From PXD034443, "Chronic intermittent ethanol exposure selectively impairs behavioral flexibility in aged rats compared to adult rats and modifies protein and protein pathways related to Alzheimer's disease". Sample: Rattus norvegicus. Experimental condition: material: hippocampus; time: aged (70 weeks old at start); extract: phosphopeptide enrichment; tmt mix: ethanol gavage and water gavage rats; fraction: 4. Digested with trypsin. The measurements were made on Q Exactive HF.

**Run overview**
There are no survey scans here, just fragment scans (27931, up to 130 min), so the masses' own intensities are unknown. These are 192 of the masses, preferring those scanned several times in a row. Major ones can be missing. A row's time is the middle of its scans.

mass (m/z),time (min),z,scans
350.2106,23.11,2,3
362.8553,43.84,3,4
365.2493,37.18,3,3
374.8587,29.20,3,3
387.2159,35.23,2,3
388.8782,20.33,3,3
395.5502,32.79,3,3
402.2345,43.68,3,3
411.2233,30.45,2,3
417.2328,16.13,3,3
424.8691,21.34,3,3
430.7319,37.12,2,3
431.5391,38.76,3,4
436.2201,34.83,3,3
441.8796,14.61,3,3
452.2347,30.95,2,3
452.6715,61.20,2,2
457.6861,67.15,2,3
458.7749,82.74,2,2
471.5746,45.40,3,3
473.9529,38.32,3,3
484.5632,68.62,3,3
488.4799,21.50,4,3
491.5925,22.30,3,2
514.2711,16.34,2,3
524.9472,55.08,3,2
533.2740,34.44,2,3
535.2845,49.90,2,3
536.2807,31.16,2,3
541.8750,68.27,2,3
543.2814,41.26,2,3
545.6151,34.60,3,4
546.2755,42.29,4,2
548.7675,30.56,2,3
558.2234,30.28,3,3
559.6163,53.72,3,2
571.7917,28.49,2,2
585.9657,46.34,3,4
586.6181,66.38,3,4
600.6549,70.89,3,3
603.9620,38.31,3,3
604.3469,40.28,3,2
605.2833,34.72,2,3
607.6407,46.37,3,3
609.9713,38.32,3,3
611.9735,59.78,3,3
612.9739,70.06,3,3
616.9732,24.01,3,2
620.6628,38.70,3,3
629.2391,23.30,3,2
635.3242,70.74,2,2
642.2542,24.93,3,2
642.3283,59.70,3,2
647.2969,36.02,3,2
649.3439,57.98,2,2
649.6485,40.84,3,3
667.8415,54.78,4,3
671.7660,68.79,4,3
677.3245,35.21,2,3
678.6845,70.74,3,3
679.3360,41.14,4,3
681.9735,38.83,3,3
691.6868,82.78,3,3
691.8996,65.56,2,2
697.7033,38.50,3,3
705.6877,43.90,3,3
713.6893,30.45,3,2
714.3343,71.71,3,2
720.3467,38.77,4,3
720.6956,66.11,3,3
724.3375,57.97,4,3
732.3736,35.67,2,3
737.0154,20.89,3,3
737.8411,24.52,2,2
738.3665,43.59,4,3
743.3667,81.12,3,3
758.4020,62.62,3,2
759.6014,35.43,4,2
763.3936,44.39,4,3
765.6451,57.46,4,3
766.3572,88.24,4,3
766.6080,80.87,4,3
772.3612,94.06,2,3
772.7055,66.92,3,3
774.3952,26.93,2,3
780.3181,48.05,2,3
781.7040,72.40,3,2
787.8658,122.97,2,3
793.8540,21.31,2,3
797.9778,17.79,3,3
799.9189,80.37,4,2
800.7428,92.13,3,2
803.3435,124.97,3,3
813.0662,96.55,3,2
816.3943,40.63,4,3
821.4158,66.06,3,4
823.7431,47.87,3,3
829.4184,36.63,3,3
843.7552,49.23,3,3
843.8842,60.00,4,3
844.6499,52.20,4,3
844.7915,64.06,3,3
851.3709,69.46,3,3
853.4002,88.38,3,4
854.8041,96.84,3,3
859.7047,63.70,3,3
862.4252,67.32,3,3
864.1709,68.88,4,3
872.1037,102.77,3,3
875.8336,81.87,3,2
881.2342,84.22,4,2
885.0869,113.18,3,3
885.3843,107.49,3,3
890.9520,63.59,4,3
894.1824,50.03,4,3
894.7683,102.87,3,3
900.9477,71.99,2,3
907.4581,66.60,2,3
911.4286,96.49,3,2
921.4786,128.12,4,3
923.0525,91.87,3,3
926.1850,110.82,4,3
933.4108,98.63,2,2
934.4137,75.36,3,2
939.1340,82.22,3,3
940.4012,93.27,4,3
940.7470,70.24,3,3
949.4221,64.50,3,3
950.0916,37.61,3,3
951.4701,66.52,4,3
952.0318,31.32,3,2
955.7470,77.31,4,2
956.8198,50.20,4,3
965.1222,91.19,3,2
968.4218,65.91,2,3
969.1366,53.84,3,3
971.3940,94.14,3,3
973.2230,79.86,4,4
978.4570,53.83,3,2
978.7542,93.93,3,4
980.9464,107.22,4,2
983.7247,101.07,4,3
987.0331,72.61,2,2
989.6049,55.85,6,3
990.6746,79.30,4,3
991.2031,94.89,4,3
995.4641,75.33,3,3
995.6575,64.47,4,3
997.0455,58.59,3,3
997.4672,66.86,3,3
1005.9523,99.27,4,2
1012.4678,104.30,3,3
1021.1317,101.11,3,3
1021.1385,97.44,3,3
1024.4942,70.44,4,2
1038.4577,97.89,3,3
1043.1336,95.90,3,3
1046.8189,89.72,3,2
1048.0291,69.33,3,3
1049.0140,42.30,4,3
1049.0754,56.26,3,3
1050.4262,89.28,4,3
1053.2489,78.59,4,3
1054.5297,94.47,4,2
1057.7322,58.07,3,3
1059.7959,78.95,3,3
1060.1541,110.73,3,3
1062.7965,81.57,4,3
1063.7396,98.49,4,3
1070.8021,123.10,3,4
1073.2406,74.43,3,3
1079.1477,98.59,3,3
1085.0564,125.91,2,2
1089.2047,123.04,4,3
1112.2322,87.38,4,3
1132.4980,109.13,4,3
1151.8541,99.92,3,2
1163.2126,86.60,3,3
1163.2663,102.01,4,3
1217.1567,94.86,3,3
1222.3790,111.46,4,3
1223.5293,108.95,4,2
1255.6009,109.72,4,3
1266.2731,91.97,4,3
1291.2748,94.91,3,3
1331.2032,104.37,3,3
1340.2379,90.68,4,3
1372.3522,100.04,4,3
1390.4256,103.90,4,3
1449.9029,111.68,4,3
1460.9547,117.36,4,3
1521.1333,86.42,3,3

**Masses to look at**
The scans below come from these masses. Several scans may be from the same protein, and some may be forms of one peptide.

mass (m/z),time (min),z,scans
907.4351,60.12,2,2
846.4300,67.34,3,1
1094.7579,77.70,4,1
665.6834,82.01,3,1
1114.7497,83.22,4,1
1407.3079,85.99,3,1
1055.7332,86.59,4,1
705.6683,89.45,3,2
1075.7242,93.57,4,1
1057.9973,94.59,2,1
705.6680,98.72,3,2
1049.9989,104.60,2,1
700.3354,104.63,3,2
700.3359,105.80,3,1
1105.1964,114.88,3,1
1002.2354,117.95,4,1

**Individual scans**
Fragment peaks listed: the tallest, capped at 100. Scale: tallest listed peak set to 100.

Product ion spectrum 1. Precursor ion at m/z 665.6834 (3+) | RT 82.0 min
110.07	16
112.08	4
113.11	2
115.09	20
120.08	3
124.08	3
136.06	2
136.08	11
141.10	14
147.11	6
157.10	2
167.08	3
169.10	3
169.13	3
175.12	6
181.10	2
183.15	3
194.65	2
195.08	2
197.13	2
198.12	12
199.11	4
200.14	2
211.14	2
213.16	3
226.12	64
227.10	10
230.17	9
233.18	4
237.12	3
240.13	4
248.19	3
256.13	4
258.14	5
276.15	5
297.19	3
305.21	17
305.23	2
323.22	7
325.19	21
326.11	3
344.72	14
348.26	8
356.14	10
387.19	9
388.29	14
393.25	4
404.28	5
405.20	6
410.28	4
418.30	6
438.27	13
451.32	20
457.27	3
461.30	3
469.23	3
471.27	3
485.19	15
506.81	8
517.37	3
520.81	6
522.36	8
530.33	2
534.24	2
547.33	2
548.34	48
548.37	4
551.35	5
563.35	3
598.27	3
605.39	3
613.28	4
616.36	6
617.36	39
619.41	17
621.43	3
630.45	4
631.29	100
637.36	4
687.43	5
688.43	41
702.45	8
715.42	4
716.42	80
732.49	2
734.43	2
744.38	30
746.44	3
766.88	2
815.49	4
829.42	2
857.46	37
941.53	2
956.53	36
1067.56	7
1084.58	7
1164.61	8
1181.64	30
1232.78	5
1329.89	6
Top hit: none found

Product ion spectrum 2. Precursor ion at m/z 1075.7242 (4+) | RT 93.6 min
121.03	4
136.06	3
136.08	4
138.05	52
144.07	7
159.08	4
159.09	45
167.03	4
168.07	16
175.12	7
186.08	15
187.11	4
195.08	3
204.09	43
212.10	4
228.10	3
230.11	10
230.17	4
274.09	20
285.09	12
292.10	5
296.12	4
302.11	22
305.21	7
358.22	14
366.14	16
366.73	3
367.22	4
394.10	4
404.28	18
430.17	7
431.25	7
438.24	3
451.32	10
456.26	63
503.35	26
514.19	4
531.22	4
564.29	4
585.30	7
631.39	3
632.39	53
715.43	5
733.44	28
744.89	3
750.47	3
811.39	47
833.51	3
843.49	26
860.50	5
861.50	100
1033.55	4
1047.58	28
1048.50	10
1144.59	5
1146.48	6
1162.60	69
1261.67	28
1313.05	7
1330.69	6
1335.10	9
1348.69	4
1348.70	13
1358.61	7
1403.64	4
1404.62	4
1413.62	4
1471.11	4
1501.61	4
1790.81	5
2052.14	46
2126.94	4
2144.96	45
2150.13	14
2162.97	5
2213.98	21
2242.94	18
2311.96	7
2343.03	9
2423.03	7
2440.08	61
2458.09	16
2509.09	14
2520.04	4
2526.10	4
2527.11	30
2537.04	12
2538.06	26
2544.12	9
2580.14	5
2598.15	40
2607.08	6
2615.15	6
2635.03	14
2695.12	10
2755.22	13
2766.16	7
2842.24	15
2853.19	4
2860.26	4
Top hit: [+304.2071]-VVETQWDVSSAASPES[+79.9663]PQEC[+57.0215]ARPEEPAS[+79.9663]PEEPPSR
Confidence: likely
Competing matches: [+304.2071]-VVETQWDVSSAAS[+79.9663]PESPQEC[+57.0215]ARPEEPAS[+79.9663]PEEPPSR [unlikely]
Protein: Kelch repeat and BTB domain containing 11 (Kbtbd11, D4A5J1)
Peak assignments, assuming the first:
mz,ion
159.08,internal SA
159.09,immonium W
175.12,y1+
187.11,internal VS
212.10,internal TQ-H2O
230.11,internal TQ
302.11,internal WD
305.21,tag ion
394.10,internal PES[+79.9663]
404.28,b1+
430.17,internal QWD
438.24,y4-H2O+
456.26,y4+
503.35,b2+
531.22,internal TQWD
585.30,y5+
632.39,b3+
715.43,b4-H2O+
733.44,b4+
811.39,y7+
833.51,a5+
843.49,b5-H2O+
861.50,b5+
1047.58,b6+
1048.50,y10-H3PO4+
1144.59,b7-H2O+
1146.48,y10+
1162.60,b7+
1261.67,b8+
1313.05,y23-H3PO4++
1330.69,b9-H2O+
1348.70,b9+
1403.64,y13-H3PO4+
1471.11,y27-H3PO4++
1501.61,y13+
1790.81,y16-H3PO4+
2144.96,y19-H3PO4+
2242.94,y19+
2311.96,y20-H3PO4+
2538.06,y22-H3PO4+

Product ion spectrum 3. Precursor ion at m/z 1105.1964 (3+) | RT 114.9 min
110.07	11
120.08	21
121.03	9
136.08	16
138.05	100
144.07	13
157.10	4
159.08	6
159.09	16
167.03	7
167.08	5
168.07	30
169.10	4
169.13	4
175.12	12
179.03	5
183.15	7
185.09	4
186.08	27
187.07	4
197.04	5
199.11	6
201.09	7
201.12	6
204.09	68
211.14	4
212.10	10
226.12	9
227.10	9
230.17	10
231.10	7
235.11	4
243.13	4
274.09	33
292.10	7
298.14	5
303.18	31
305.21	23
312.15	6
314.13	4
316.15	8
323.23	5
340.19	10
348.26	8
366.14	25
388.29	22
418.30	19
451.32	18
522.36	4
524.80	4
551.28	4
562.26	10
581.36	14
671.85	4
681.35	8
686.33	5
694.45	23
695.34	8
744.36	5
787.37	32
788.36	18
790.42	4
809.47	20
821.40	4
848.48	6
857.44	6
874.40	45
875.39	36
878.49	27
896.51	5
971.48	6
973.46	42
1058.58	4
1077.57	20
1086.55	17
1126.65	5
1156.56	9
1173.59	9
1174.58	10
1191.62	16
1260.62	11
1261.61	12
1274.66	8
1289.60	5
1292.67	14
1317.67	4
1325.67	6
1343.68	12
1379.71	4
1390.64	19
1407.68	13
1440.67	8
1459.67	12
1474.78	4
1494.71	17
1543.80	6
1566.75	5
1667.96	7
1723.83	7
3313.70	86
Top hit: [+304.2071]-IYIDSPT[+79.9663]N[+0.9840]TSISAASFSSLVSPQGSDGAR
Confidence: probable
Protein: Sphingomyelin phosphodiesterase 3 (Smpd3, O35049)
Peak assignments:
mz,ion
120.08,immonium F
136.08,immonium Y
175.12,y1+
303.18,y3+
305.21,tag ion
316.15,internal IDS
418.30,b1+
562.26,y6+
581.36,b2+
694.45,b3+
695.34,y14-H2O++
787.37,y8+
809.47,b4+
874.40,y9+
878.49,b5-H2O+
896.51,b5+
973.46,y10+
1086.55,y11+
1156.56,b7-H2O+
1173.59,y12+
1174.58,b7+
1191.62,b8-H3PO4+
1260.62,y13+
1261.61,a8+
1289.60,b8+
1292.67,b9-H3PO4+
1379.71,b10-H3PO4+
1390.64,b9+
1407.68,y14+
1459.67,b10-H2O+
1494.71,y15+
1723.83,y18+

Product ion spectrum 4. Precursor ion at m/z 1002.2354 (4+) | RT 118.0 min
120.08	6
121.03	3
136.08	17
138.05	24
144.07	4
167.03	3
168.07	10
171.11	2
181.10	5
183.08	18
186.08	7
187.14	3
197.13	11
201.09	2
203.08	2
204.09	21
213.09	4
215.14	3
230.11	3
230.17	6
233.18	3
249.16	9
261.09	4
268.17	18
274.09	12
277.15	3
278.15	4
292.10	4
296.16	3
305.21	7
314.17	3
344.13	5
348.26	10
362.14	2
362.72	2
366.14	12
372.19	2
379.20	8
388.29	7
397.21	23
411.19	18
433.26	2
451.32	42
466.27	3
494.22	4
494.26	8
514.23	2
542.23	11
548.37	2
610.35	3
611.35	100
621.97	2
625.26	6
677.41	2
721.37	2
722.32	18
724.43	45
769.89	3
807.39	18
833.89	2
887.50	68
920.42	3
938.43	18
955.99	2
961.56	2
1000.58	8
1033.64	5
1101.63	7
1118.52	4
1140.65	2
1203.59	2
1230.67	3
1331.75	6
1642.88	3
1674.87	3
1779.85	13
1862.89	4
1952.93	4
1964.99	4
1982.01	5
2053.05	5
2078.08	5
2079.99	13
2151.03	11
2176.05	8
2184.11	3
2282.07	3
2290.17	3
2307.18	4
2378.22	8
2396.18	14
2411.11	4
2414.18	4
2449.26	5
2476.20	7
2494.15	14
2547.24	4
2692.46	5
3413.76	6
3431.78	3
Top hit: [+42.0106]-SALT[+79.9663]PPTDMPT[+79.9663]PTTDK[+304.2071]ITQAAMETIYLC[+57.0215]K[+304.2071]
Confidence: likely
Competing matches: [+42.0106]-SALT[+79.9663]PPTDMPTPT[+79.9663]TDK[+304.2071]ITQAAMETIYLC[+57.0215]K[+304.2071] [unlikely]; [+42.0106]-SALT[+79.9663]PPTDMPTPTT[+79.9663]DK[+304.2071]ITQAAMETIYLC[+57.0215]K[+304.2071] [unlikely]
Protein: Protein RUFY3 (Rufy3, Q5FVJ0)
Peak assignments, assuming the first:
mz,ion
136.08,immonium Y
183.08,b2-H2O+
187.14,internal IT-CO
197.13,internal IT-H2O
201.09,b2+
203.08,internal AM
215.14,internal IT
230.11,internal TQ
249.16,internal IY-CO
261.09,internal ME
277.15,internal IY
296.16,b3-H2O+
305.21,tag ion
314.17,b3+
344.13,internal DMP
362.14,internal MET
362.72,y3++
366.14,internal ALT[+79.9663]
372.19,internal TQAA
397.21,b4-H3PO4+
411.19,internal PPTD
451.32,y1+
494.26,b5-H3PO4+
542.23,internal PPTDM
611.35,y2+
724.43,y3+
807.39,b8-H3PO4+
887.50,y4+
938.43,b9-H3PO4+
1000.58,y5+
1101.63,y6+
1230.67,y7+
2176.05,b17-H3PO4+
2476.20,b20-H3PO4+
2547.24,b21-H3PO4+
2692.46,y18+
3413.76,y25-H3PO4+

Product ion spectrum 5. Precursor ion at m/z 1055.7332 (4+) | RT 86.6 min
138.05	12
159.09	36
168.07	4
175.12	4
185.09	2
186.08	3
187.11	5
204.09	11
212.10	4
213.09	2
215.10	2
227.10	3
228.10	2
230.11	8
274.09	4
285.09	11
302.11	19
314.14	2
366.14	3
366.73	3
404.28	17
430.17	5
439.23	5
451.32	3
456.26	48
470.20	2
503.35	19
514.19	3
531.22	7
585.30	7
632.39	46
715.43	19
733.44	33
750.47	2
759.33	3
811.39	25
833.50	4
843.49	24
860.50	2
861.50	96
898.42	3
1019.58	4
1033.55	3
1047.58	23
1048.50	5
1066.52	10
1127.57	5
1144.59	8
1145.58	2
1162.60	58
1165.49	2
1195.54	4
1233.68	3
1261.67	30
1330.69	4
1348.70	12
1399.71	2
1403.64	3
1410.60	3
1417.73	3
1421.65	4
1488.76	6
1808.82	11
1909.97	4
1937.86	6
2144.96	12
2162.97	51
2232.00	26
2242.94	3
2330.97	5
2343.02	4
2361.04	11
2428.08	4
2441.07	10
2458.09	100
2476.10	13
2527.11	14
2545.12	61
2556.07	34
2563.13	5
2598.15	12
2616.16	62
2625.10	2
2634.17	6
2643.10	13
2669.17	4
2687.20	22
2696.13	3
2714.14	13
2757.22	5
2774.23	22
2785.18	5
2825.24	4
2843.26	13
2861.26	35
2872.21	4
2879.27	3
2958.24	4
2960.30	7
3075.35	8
Top hit: [+304.2071]-VVETQWDVSSAASPES[+79.9663]PQEC[+57.0215]ARPEEPASPEEPPSR
Confidence: confident
Protein: Kelch repeat and BTB domain containing 11 (Kbtbd11, D4A5J1)
Peak assignments:
mz,ion
159.09,immonium W
175.12,y1+
185.09,internal SP
187.11,internal VS
212.10,internal TQ-H2O
215.10,internal DV
227.10,internal PE
230.11,internal TQ
302.11,internal WD
314.14,internal SPE
404.28,b1+
430.17,internal QWD
439.23,y4-NH3+
456.26,y4+
503.35,b2+
531.22,internal TQWD
585.30,y5+
632.39,b3+
715.43,b4-H2O+
733.44,b4+
811.39,y7+
833.50,a5+
843.49,b5-H2O+
861.50,b5+
898.42,y8+
1019.58,a6+
1047.58,b6+
1048.50,y10-H2O+
1066.52,y10+
1144.59,b7-H2O+
1145.58,b7-NH3+
1162.60,b7+
1165.49,y20++
1233.68,a8+
1261.67,b8+
1330.69,b9-H2O+
1348.70,b9+
1403.64,y13-H2O+
1417.73,b10-H2O+
1421.65,y13+
1488.76,b11-H2O+
1808.82,y16+
1937.86,y17+
2144.96,y19-H2O+
2162.97,y19+
2232.00,y20-H3PO4+
2361.04,y21-H3PO4+
2458.09,y22-H3PO4+
2545.12,y23-H3PO4+
2556.07,y22+
2616.16,y24-H3PO4+
2625.10,y23-H2O+
2643.10,y23+
2687.20,y25-H3PO4+
2696.13,y24-H2O+
2714.14,y24+
2774.23,y26-H3PO4+
2785.18,y25+
2861.26,y27-H3PO4+
2872.21,y26+
2879.27,b23-NH3+
3075.35,y29-H3PO4+

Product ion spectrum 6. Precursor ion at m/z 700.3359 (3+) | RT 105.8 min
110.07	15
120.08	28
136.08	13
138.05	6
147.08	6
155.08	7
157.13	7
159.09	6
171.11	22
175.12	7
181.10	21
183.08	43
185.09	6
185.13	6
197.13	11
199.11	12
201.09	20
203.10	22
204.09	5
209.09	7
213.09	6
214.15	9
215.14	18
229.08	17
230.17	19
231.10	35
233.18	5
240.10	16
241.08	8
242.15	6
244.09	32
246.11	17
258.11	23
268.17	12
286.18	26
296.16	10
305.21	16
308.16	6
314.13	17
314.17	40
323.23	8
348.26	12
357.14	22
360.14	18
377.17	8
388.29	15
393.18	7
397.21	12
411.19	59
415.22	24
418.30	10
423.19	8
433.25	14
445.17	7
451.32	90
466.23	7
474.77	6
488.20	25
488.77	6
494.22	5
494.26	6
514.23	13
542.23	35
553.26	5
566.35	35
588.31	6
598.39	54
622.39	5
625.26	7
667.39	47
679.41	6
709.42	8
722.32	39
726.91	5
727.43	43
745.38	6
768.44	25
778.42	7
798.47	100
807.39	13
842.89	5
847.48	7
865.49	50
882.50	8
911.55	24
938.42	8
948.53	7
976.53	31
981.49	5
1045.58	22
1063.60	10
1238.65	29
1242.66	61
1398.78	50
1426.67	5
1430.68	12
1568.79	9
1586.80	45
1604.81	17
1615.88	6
Top hit: [+42.0106]-SALTPPTDMPT[+79.9663]PTTDK[+304.2071]
Confidence: likely
Competing matches: [+42.0106]-SALTPPT[+79.9663]DMPTPTTDK[+304.2071] [unlikely]
Protein: Protein RUFY3 (Rufy3, Q5FVJ0)
Peak assignments, assuming the first:
mz,ion
183.08,b2-H2O+
201.09,b2+
286.18,a3+
296.16,b3-H2O+
305.21,tag ion
314.13,internal PTD
314.17,b3+
397.21,b4-H2O+
411.19,internal PPTD
415.22,b4+
433.25,y5++
445.17,internal PTDM
451.32,y1+
474.77,y6-H3PO4++
494.26,b5-H2O+
542.23,internal PPTDM
566.35,y2+
667.39,y3+
745.38,y11-H3PO4++
768.44,y4+
807.39,b8-H2O+
842.89,y12++
847.48,y5-H2O+
865.49,y5+
938.42,b9-H2O+
948.53,y6-H3PO4+
1045.58,y7-H3PO4+
1586.80,y12-H3PO4+

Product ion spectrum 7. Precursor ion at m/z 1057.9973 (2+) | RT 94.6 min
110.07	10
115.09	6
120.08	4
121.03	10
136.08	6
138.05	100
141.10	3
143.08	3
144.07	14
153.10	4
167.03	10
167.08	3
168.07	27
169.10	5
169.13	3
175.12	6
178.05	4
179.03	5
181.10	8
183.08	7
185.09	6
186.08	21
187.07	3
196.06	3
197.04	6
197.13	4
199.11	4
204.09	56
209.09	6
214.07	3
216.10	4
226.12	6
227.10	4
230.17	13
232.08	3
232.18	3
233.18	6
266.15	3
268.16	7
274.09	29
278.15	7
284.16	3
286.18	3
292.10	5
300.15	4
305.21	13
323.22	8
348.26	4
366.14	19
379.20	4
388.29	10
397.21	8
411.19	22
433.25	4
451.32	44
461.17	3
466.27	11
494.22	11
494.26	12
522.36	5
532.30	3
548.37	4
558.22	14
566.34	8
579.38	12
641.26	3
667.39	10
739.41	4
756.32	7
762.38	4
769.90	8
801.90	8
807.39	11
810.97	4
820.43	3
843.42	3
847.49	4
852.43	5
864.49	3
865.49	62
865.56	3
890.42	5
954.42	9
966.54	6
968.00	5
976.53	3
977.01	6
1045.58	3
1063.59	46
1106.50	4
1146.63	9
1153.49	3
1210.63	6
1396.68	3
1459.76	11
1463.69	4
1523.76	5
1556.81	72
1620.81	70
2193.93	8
Top hit: [+42.0106]-SALT[+79.9663]PPTDM[+15.9949]PTPTTDK[+304.2071]
Confidence: probable
Protein: Protein RUFY3 (Rufy3, Q5FVJ0)
Peak assignments:
mz,ion
183.08,b2-H2O+
286.18,a3+
300.15,internal TPT
305.21,tag ion
366.14,internal ALT[+79.9663]
397.21,b4-H3PO4+
411.19,internal PPTD
451.32,y1+
461.17,internal PTDM[+15.9949]
494.26,b5-H3PO4+
558.22,internal PPTDM[+15.9949]
566.34,y2+
667.39,y3+
762.38,y11++
801.90,y12-H2O++
807.39,b8-H3PO4+
847.49,y5-H2O+
852.43,y13-H3PO4++
865.49,y5+
954.42,b9-H3PO4+
966.54,y6+
1045.58,y7-H2O+
1063.59,y7+
1146.63,y8-CH4SO+
1210.63,y8+
1459.76,y11-CH4SO+
1523.76,y11+
1556.81,y12-CH4SO+
1620.81,y12+

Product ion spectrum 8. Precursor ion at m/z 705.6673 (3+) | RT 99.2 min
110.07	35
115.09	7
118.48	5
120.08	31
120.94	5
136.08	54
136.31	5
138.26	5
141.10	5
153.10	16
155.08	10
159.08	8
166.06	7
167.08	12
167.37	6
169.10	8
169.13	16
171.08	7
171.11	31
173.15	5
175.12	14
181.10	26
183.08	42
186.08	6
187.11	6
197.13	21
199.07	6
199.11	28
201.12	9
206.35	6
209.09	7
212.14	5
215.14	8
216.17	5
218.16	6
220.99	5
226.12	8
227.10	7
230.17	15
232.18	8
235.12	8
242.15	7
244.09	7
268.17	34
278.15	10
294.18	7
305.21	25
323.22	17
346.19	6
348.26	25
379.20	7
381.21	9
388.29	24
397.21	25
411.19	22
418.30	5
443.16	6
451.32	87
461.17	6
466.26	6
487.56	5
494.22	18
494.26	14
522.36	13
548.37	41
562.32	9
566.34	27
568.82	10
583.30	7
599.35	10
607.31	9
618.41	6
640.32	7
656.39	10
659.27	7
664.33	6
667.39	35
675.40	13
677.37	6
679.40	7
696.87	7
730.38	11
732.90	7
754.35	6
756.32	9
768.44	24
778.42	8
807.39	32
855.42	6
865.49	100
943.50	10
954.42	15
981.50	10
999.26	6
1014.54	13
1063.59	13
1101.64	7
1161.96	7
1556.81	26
The same neutral mass as scan 7, in a different charge state, but 5 min later. Recurring here: that scan's y1+, y2+, y3+, y5+ and y7+.
Top hit: [+42.0106]-SALT[+79.9663]PPTDM[+15.9949]PTPTTDK[+304.2071]
Confidence: likely
Competing matches: [+42.0106]-S[+79.9663]ALTPPTDM[+15.9949]PTPTTDK[+304.2071] [unlikely]
Protein: Protein RUFY3 (Rufy3, Q5FVJ0)
Peak assignments, assuming the first:
mz,ion
183.08,b2-H2O+
305.21,tag ion
397.21,b4-H3PO4+
411.19,internal PPTD
451.32,y1+
461.17,internal PTDM[+15.9949]
494.26,b5-H3PO4+
566.34,y2+
659.27,internal PTDM[+15.9949]PT
667.39,y3+
768.44,y4+
807.39,b8-H3PO4+
865.49,y5+
954.42,b9-H3PO4+
1063.59,y7+
1556.81,y12-CH4SO+

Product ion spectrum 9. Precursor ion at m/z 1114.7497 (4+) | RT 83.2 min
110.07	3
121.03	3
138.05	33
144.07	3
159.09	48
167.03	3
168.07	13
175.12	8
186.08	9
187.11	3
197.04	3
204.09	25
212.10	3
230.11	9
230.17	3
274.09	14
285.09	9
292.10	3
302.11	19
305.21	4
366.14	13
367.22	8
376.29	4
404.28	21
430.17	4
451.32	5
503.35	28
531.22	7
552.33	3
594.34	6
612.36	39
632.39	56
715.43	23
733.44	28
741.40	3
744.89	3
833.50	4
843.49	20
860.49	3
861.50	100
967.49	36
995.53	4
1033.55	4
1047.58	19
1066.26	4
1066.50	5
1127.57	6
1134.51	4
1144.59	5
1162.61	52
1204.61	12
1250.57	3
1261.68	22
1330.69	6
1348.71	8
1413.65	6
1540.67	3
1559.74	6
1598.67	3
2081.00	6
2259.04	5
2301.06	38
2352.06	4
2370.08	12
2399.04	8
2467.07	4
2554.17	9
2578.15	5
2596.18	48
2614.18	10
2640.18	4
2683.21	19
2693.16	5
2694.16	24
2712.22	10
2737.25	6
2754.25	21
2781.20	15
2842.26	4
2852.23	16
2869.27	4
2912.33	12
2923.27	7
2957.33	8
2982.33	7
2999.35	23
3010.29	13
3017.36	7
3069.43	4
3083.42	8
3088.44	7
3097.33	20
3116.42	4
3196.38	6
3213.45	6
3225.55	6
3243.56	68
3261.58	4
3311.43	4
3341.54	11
Top hit: [+304.2071]-VVETQWDVSSAAS[+79.9663]PESPQEC[+57.0215]ARPEEPAS[+79.9663]PEEPPSRR
Confidence: possible
Competing matches: [+304.2071]-VVETQWDVSSAASPES[+79.9663]PQEC[+57.0215]ARPEEPAS[+79.9663]PEEPPSRR [possible]
Protein: Kelch repeat and BTB domain containing 11 (Kbtbd11, D4A5J1)
Peak assignments, assuming the first:
mz,ion
159.09,immonium W
175.12,y1+
187.11,internal VS
212.10,internal TQ-H2O
230.11,internal TQ
302.11,internal WD
305.21,tag ion
376.29,a1+
404.28,b1+
430.17,internal QWD
503.35,b2+
531.22,internal TQWD
594.34,y5-H2O+
612.36,y5+
632.39,b3+
715.43,b4-H2O+
733.44,b4+
741.40,y6+
833.50,a5+
843.49,b5-H2O+
861.50,b5+
967.49,y8+
1047.58,b6+
1144.59,b7-H2O+
1162.61,b7+
1204.61,y11-H3PO4+
1261.68,b8+
1330.69,b9-H2O+
1348.71,b9+
1559.74,y14-H3PO4+
2301.06,y20-H3PO4+
2399.04,y20+
2614.18,y23-H3PO4+
2694.16,y23-H2O+
2852.23,y25-H3PO4+
2923.27,y26-H3PO4+
3010.29,y27-H3PO4+
3097.33,y28-H3PO4+
3196.38,y29-H3PO4+
3311.43,y30-H3PO4+

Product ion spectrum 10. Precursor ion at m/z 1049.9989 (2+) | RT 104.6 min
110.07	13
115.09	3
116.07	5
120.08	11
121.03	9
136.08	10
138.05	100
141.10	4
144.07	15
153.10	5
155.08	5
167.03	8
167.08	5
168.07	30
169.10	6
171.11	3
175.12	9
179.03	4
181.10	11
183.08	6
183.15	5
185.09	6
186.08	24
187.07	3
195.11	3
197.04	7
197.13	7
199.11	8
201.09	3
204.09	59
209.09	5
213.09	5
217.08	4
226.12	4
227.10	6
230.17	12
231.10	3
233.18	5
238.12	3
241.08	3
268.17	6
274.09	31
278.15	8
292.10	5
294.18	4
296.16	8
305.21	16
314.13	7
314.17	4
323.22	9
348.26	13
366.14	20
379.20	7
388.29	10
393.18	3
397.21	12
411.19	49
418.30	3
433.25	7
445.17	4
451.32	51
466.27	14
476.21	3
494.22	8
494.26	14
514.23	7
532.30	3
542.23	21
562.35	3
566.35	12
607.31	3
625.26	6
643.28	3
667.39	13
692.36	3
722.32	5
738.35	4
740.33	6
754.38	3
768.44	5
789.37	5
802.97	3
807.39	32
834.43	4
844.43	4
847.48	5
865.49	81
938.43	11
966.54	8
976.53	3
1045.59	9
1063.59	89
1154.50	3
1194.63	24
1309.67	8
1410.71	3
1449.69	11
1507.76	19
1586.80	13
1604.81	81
Relative to scan 7, the neutral mass is about 16.00 Da lighter. The peaks in common include scan 7's y1+, y2+, y3+, y5+, y6+ and y7+. Shifted by that mass, divided by the ion's charge: scan 7's y8+ to 1194.63, y11+ to 1507.76, y11++ to 754.38, y12+ to 1604.81.
Top hit: [+42.0106]-SALT[+79.9663]PPTDMPTPTTDK[+304.2071]
Confidence: confident
Protein: Protein RUFY3 (Rufy3, Q5FVJ0)
Peak assignments:
mz,ion
171.11,internal PT-CO
181.10,internal PT-H2O
183.08,b2-H2O+
195.11,internal PP
199.11,internal PT
201.09,b2+
217.08,internal TD
296.16,b3-H2O+
305.21,tag ion
314.13,internal PTD
314.17,b3+
366.14,internal ALT[+79.9663]
397.21,b4-H3PO4+
411.19,internal PPTD
445.17,internal PTDM
451.32,y1+
494.26,b5-H3PO4+
542.23,internal PPTDM
566.35,y2+
643.28,internal PTDMPT
667.39,y3+
692.36,b7-H3PO4+
754.38,y11++
768.44,y4+
807.39,b8-H3PO4+
844.43,y13-H3PO4++
847.48,y5-H2O+
865.49,y5+
938.43,b9-H3PO4+
966.54,y6+
1045.59,y7-H2O+
1063.59,y7+
1194.63,y8+
1309.67,y9+
1410.71,y10+
1507.76,y11+
1586.80,y12-H2O+
1604.81,y12+

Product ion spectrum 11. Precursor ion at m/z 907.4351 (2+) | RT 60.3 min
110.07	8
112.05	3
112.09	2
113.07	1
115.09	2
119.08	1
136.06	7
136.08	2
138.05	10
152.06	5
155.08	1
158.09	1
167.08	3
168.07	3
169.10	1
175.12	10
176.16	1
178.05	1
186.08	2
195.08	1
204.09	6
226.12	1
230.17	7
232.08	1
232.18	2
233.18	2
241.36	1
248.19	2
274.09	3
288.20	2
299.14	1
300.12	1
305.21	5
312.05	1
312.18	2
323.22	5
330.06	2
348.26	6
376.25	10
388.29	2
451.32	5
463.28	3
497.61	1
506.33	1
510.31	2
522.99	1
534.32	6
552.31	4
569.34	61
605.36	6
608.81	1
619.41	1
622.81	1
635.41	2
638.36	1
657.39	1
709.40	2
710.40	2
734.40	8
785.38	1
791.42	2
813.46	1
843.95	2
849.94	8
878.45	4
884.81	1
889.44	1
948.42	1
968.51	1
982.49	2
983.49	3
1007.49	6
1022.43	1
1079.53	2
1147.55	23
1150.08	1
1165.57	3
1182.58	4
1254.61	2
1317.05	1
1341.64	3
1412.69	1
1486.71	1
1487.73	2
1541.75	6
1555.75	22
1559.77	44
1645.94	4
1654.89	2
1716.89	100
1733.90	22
Top hit: [+304.2071]-ASAAEGSEAS[+79.9663]PPSLR
Confidence: confident
Protein: Kelch repeat and BTB domain containing 11 (Kbtbd11, D4A5J1)
Peak assignments:
mz,ion
112.09,immonium R-NH3
158.09,y1-NH3+
175.12,y1+
288.20,y2+
305.21,tag ion
348.26,a1+
376.25,b1+
463.28,b2+
506.33,a3+
534.32,b3+
552.31,y5-NH3+
569.34,y5+
605.36,b4+
638.36,y6-H3PO4+
709.40,y7-H3PO4+
734.40,b5+
791.42,b6+
878.45,b7+
982.49,y10-H3PO4+
1007.49,b8+
1147.55,b10-H3PO4+
1182.58,y12-H3PO4+

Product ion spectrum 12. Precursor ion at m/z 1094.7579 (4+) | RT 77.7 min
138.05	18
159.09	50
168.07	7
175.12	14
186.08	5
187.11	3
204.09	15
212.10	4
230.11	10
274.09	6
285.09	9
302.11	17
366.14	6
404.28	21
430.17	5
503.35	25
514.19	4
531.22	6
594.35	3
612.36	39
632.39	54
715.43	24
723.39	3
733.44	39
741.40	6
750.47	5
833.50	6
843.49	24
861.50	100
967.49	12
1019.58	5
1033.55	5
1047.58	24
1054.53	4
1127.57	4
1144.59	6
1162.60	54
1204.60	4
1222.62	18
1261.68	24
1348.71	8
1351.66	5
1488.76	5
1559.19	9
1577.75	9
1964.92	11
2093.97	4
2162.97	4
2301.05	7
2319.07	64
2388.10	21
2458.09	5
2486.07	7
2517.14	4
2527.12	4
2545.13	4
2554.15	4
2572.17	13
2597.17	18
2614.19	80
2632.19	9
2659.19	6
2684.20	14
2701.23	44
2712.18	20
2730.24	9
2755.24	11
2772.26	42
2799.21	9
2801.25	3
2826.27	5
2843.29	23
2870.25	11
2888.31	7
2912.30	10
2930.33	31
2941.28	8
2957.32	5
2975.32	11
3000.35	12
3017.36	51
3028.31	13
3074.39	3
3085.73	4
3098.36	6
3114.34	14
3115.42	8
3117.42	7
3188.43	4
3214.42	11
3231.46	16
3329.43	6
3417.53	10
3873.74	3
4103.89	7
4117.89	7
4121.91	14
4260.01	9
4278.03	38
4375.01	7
Relative to scan 5, this peptide measures about 156.10 Da heavier. Shared peaks include that scan's b3+, b4+, b5+, b6+, b7+, b8+, b9+ and y1+. Moved by the same mass: scan 5's y4+ to 612.36 (y5+ here), y5+ to 741.40 (y6+ here), y7+ to 967.49 (y8+ here), y8+ to 1054.53 (y9+ here), y10+ to 1222.62 (y11+ here).
Top hit: [+304.2071]-VVETQWDVSSAASPES[+79.9663]PQEC[+57.0215]ARPEEPASPEEPPSRR
Confidence: probable
Protein: Kelch repeat and BTB domain containing 11 (Kbtbd11, D4A5J1)
Peak assignments:
mz,ion
159.09,immonium W
175.12,y1+
187.11,internal VS
212.10,internal TQ-H2O
230.11,internal TQ
302.11,internal WD
404.28,b1+
430.17,internal QWD
503.35,b2+
531.22,internal TQWD
594.35,y5-H2O+
612.36,y5+
632.39,b3+
715.43,b4-H2O+
723.39,y6-H2O+
733.44,b4+
741.40,y6+
833.50,a5+
843.49,b5-H2O+
861.50,b5+
967.49,y8+
1019.58,a6+
1047.58,b6+
1054.53,y9+
1144.59,b7-H2O+
1162.60,b7+
1204.60,y11-H2O+
1222.62,y11+
1261.68,b8+
1348.71,b9+
1351.66,y12+
1488.76,b11-H2O+
1577.75,y14+
1964.92,y17+
2093.97,y18+
2301.05,y20-H2O+
2319.07,y20+
2388.10,y21-H3PO4+
2486.07,y21+
2517.14,y22-H3PO4+
2614.19,y23-H3PO4+
2701.23,y24-H3PO4+
2712.18,y23+
2772.26,y25-H3PO4+
2843.29,y26-H3PO4+
2870.25,y25+
2930.33,y27-H3PO4+
2941.28,y26+
3017.36,y28-H3PO4+
3028.31,y27+
3214.42,y29+
3231.46,y30-H3PO4+
3329.43,y30+
3417.53,y31-H3PO4+
4103.89,b35-H3PO4+

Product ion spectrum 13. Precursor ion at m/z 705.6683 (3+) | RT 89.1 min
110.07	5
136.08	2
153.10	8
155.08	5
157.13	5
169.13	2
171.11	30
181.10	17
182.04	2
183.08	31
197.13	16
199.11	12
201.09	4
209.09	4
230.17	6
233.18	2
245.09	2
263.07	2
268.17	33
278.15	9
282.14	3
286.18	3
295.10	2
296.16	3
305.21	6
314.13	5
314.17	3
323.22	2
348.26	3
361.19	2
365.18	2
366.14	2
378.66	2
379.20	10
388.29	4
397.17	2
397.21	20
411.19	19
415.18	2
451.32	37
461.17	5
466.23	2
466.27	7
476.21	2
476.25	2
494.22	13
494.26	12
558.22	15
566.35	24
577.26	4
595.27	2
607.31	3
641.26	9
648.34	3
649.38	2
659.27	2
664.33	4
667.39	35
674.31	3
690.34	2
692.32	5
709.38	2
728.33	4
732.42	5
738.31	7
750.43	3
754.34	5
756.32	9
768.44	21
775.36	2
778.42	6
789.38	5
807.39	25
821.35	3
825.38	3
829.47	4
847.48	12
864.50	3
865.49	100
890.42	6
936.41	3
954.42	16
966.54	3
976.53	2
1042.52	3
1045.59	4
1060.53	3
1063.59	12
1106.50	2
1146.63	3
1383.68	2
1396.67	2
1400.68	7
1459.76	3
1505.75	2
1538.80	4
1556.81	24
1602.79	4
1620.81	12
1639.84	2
The same neutral mass as scan 7, at another charge, but 6 min earlier. Recurring here: scan 7's y1+, y2+, y3+, y5+, y6+, y7+ and y12+.
Top hit: [+42.0106]-SALT[+79.9663]PPTDM[+15.9949]PTPTTDK[+304.2071]
Confidence: likely
Competing matches: [+42.0106]-SALTPPT[+79.9663]DM[+15.9949]PTPTTDK[+304.2071] [unlikely]
Protein: Protein RUFY3 (Rufy3, Q5FVJ0)
Peak assignments, assuming the first:
mz,ion
171.11,internal PT-CO
181.10,internal PT-H2O
183.08,b2-H2O+
199.11,internal PT
201.09,b2+
245.09,internal M[+15.9949]P
263.07,internal DM[+15.9949]
286.18,a3+
295.10,internal LT[+79.9663]
296.16,b3-H2O+
305.21,tag ion
314.13,internal PTD
314.17,b3+
366.14,internal ALT[+79.9663]
397.21,b4-H3PO4+
411.19,internal PPTD
415.18,internal PTTD
451.32,y1+
461.17,internal PTDM[+15.9949]
494.26,b5-H3PO4+
558.22,internal PPTDM[+15.9949]
566.35,y2+
649.38,y3-H2O+
659.27,internal PTDM[+15.9949]PT
667.39,y3+
750.43,y4-H2O+
768.44,y4+
807.39,b8-H3PO4+
847.48,y5-H2O+
865.49,y5+
954.42,b9-H3PO4+
966.54,y6+
1045.59,y7-H2O+
1063.59,y7+
1146.63,y8-CH4SO+
1459.76,y11-CH4SO+
1505.75,y11-H2O+
1556.81,y12-CH4SO+
1602.79,y12-H2O+
1620.81,y12+

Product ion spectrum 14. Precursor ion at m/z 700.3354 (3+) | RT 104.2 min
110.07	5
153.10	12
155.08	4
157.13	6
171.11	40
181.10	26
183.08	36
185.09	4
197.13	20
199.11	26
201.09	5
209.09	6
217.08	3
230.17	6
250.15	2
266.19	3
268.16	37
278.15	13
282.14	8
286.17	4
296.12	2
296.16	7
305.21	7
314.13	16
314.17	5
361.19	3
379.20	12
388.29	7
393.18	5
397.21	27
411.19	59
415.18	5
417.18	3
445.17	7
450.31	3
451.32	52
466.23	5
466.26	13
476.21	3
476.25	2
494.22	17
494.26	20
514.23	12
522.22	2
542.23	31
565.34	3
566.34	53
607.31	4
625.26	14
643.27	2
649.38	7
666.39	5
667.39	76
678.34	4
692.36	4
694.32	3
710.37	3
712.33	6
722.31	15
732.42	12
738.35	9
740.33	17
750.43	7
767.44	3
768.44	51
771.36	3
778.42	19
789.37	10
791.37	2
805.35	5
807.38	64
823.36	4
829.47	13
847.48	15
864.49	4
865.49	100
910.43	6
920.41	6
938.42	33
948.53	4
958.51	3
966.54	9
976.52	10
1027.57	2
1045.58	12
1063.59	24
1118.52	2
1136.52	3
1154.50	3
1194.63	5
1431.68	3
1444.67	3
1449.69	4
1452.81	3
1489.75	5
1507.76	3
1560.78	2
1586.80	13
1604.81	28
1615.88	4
Same neutral mass as scan 10, in a different charge state and at about the same time. The peaks in common include scan 10's y3+, y4+, y5+, y6+, y7+, y8+, y11+ and y12+.
Top hit: [+42.0106]-SALT[+79.9663]PPTDMPTPTTDK[+304.2071]
Confidence: probable
Protein: Protein RUFY3 (Rufy3, Q5FVJ0)
Peak assignments:
mz,ion
171.11,internal PT-CO
181.10,internal PT-H2O
183.08,b2-H2O+
199.11,internal PT
201.09,b2+
217.08,internal TD
286.17,a3+
296.12,internal PTD-H2O
296.16,b3-H2O+
305.21,tag ion
314.13,internal PTD
314.17,b3+
397.21,b4-H3PO4+
411.19,internal PPTD
415.18,internal PTTD
445.17,internal PTDM
451.32,y1+
494.26,b5-H3PO4+
542.23,internal PPTDM
566.34,y2+
643.27,internal PTDMPT
649.38,y3-H2O+
667.39,y3+
692.36,b7-H3PO4+
750.43,y4-H2O+
768.44,y4+
807.38,b8-H3PO4+
847.48,y5-H2O+
865.49,y5+
938.42,b9-H3PO4+
948.53,y6-H2O+
966.54,y6+
1045.58,y7-H2O+
1063.59,y7+
1136.52,b11-H3PO4+
1194.63,y8+
1489.75,y11-H2O+
1507.76,y11+
1586.80,y12-H2O+
1604.81,y12+

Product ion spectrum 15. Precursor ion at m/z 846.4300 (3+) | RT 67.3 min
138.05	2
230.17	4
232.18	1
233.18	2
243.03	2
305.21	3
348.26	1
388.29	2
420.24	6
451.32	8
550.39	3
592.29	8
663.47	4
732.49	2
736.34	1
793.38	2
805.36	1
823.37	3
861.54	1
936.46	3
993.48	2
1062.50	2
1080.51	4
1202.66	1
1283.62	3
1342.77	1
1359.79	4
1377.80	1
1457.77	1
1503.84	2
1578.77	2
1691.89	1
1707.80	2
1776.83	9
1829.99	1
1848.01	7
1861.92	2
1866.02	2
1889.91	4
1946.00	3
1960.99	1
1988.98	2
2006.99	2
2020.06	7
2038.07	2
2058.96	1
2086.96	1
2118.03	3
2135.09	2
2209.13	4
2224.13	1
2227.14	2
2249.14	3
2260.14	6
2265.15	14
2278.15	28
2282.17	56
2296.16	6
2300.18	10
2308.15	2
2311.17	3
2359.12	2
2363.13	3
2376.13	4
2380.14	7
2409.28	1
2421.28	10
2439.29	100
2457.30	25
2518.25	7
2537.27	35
Top hit: [+304.2071]-DGDSGSLGSPSASRES[+79.9663]LVK[+304.2071]
Confidence: confident
Protein: Sphingomyelin phosphodiesterase 3 (Smpd3, O35049)
Peak assignments:
mz,ion
305.21,tag ion
420.24,b1+
451.32,y1+
550.39,y2+
592.29,b3+
663.47,y3+
732.49,y4-H3PO4+
736.34,b5+
805.36,b6-H2O+
823.37,b6+
861.54,y5-H3PO4+
936.46,b7+
993.48,b8+
1062.50,b9-H2O+
1080.51,b9+
1359.79,y10-H3PO4+
1457.77,y10+
1503.84,y12-H3PO4+
1578.77,b14+
1707.80,b15+
1776.83,b16-H3PO4+
1848.01,y16-H3PO4+
1889.91,b17-H3PO4+
1946.00,y16+
1988.98,b18-H3PO4+
2020.06,y18-H3PO4+
2058.96,a18+
2086.96,b18+
2118.03,y18+
2537.27,precursor+

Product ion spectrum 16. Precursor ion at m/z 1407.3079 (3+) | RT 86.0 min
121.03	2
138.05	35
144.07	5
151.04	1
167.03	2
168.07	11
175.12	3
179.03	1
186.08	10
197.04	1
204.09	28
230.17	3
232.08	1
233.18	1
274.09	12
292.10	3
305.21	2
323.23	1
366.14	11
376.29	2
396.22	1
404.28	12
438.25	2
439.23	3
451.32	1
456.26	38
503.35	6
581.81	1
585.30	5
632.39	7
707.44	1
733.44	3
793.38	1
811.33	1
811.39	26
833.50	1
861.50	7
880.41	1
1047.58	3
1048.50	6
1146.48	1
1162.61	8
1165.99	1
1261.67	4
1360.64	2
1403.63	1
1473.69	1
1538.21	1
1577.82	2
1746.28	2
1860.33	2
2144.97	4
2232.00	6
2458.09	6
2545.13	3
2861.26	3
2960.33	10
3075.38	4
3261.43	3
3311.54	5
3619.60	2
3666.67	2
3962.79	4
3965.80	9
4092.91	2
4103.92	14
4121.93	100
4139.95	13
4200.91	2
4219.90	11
Same neutral mass as scan 5, at another charge. A modification may sit on another residue here, which would move the fragments between the two sites. Recurring here: that scan's b5+, b6+, b7+, b8+, y1+, y4+, y5+ and y7+.
Top hit: [+304.2071]-VVETQWDVSSAASPESPQEC[+57.0215]ARPEEPAS[+79.9663]PEEPPSR
Confidence: confident
Protein: Kelch repeat and BTB domain containing 11 (Kbtbd11, D4A5J1)
Peak assignments:
mz,ion
175.12,y1+
305.21,tag ion
376.29,a1+
404.28,b1+
438.25,y4-H2O+
439.23,y4-NH3+
456.26,y4+
503.35,b2+
585.30,y5+
632.39,b3+
733.44,b4+
793.38,y7-H2O+
811.39,y7+
833.50,a5+
861.50,b5+
880.41,y8-H3PO4+
1047.58,b6+
1048.50,y10-H3PO4+
1146.48,y10+
1162.61,b7+
1261.67,b8+
1403.63,y13-H3PO4+
1577.82,b12+
2144.97,y19-H3PO4+
2232.00,y20-H3PO4+
2458.09,y22-H3PO4+
2545.13,y23-H3PO4+
2861.26,y27-H3PO4+
2960.33,y28-H3PO4+
3075.38,y29-H3PO4+
3261.43,y30-H3PO4+
3311.54,b28-H3PO4+
3619.60,y33-H3PO4+
3666.67,b31-H3PO4+
4219.90,precursor+

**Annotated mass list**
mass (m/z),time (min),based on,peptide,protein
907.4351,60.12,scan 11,[+304.2071]-ASAAEGSEAS[+79.9663]PPSLR,Kbtbd11
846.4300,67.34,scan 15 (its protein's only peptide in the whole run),[+304.2071]-DGDSGSLGSPSASRES[+79.9663]LVK[+304.2071],Smpd3 (rests on one peptide)
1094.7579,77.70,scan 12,[+304.2071]-VVETQWDVSSAASPES[+79.9663]PQEC[+57.0215]ARPEEPASPEEPPSRR,Kbtbd11
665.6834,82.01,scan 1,unassigned,-
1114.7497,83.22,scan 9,[+304.2071]-VVETQWDVSSAAS[+79.9663]PESPQEC[+57.0215]ARPEEPAS[+79.9663]PEEPPSRR (site uncertain),Kbtbd11
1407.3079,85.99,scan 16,[+304.2071]-VVETQWDVSSAASPESPQEC[+57.0215]ARPEEPAS[+79.9663]PEEPPSR,Kbtbd11
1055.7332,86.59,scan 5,[+304.2071]-VVETQWDVSSAASPES[+79.9663]PQEC[+57.0215]ARPEEPASPEEPPSR,Kbtbd11
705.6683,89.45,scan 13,[+42.0106]-SALT[+79.9663]PPTDM[+15.9949]PTPTTDK[+304.2071] (site uncertain),Rufy3
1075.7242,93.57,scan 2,[+304.2071]-VVETQWDVSSAASPES[+79.9663]PQEC[+57.0215]ARPEEPAS[+79.9663]PEEPPSR (site uncertain),Kbtbd11
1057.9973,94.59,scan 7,[+42.0106]-SALT[+79.9663]PPTDM[+15.9949]PTPTTDK[+304.2071],Rufy3
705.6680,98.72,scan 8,[+42.0106]-SALT[+79.9663]PPTDM[+15.9949]PTPTTDK[+304.2071] (site uncertain),Rufy3
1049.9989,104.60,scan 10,[+42.0106]-SALT[+79.9663]PPTDMPTPTTDK[+304.2071],Rufy3
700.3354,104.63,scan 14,[+42.0106]-SALT[+79.9663]PPTDMPTPTTDK[+304.2071],Rufy3
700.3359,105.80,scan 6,[+42.0106]-SALTPPTDMPT[+79.9663]PTTDK[+304.2071] (site uncertain),Rufy3
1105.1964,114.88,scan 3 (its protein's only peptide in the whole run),[+304.2071]-IYIDSPT[+79.9663]N[+0.9840]TSISAASFSSLVSPQGSDGAR,Smpd3 (rests on one peptide)
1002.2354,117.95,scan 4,[+42.0106]-SALT[+79.9663]PPTDMPT[+79.9663]PTTDK[+304.2071]ITQAAMETIYLC[+57.0215]K[+304.2071] (site uncertain),Rufy3

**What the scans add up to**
- Scans 2, 5, 9, 11, 12 and 16: 3 peptides of Kelch repeat and BTB domain containing 11 (Kbtbd11, D4A5J1). These scans cover residues 61-75 and 80-115 of its 633 residues.
- Scans 3 and 15: 2 peptides of Sphingomyelin phosphodiesterase 3 (Smpd3, O35049). These scans cover residues 169-197 and 284-302 of its 655 residues.
- Scans 4, 6, 7, 8, 10, 13 and 14: 2 peptides of Protein RUFY3 (Rufy3, Q5FVJ0). These scans cover residues 2-30 of its 469 residues.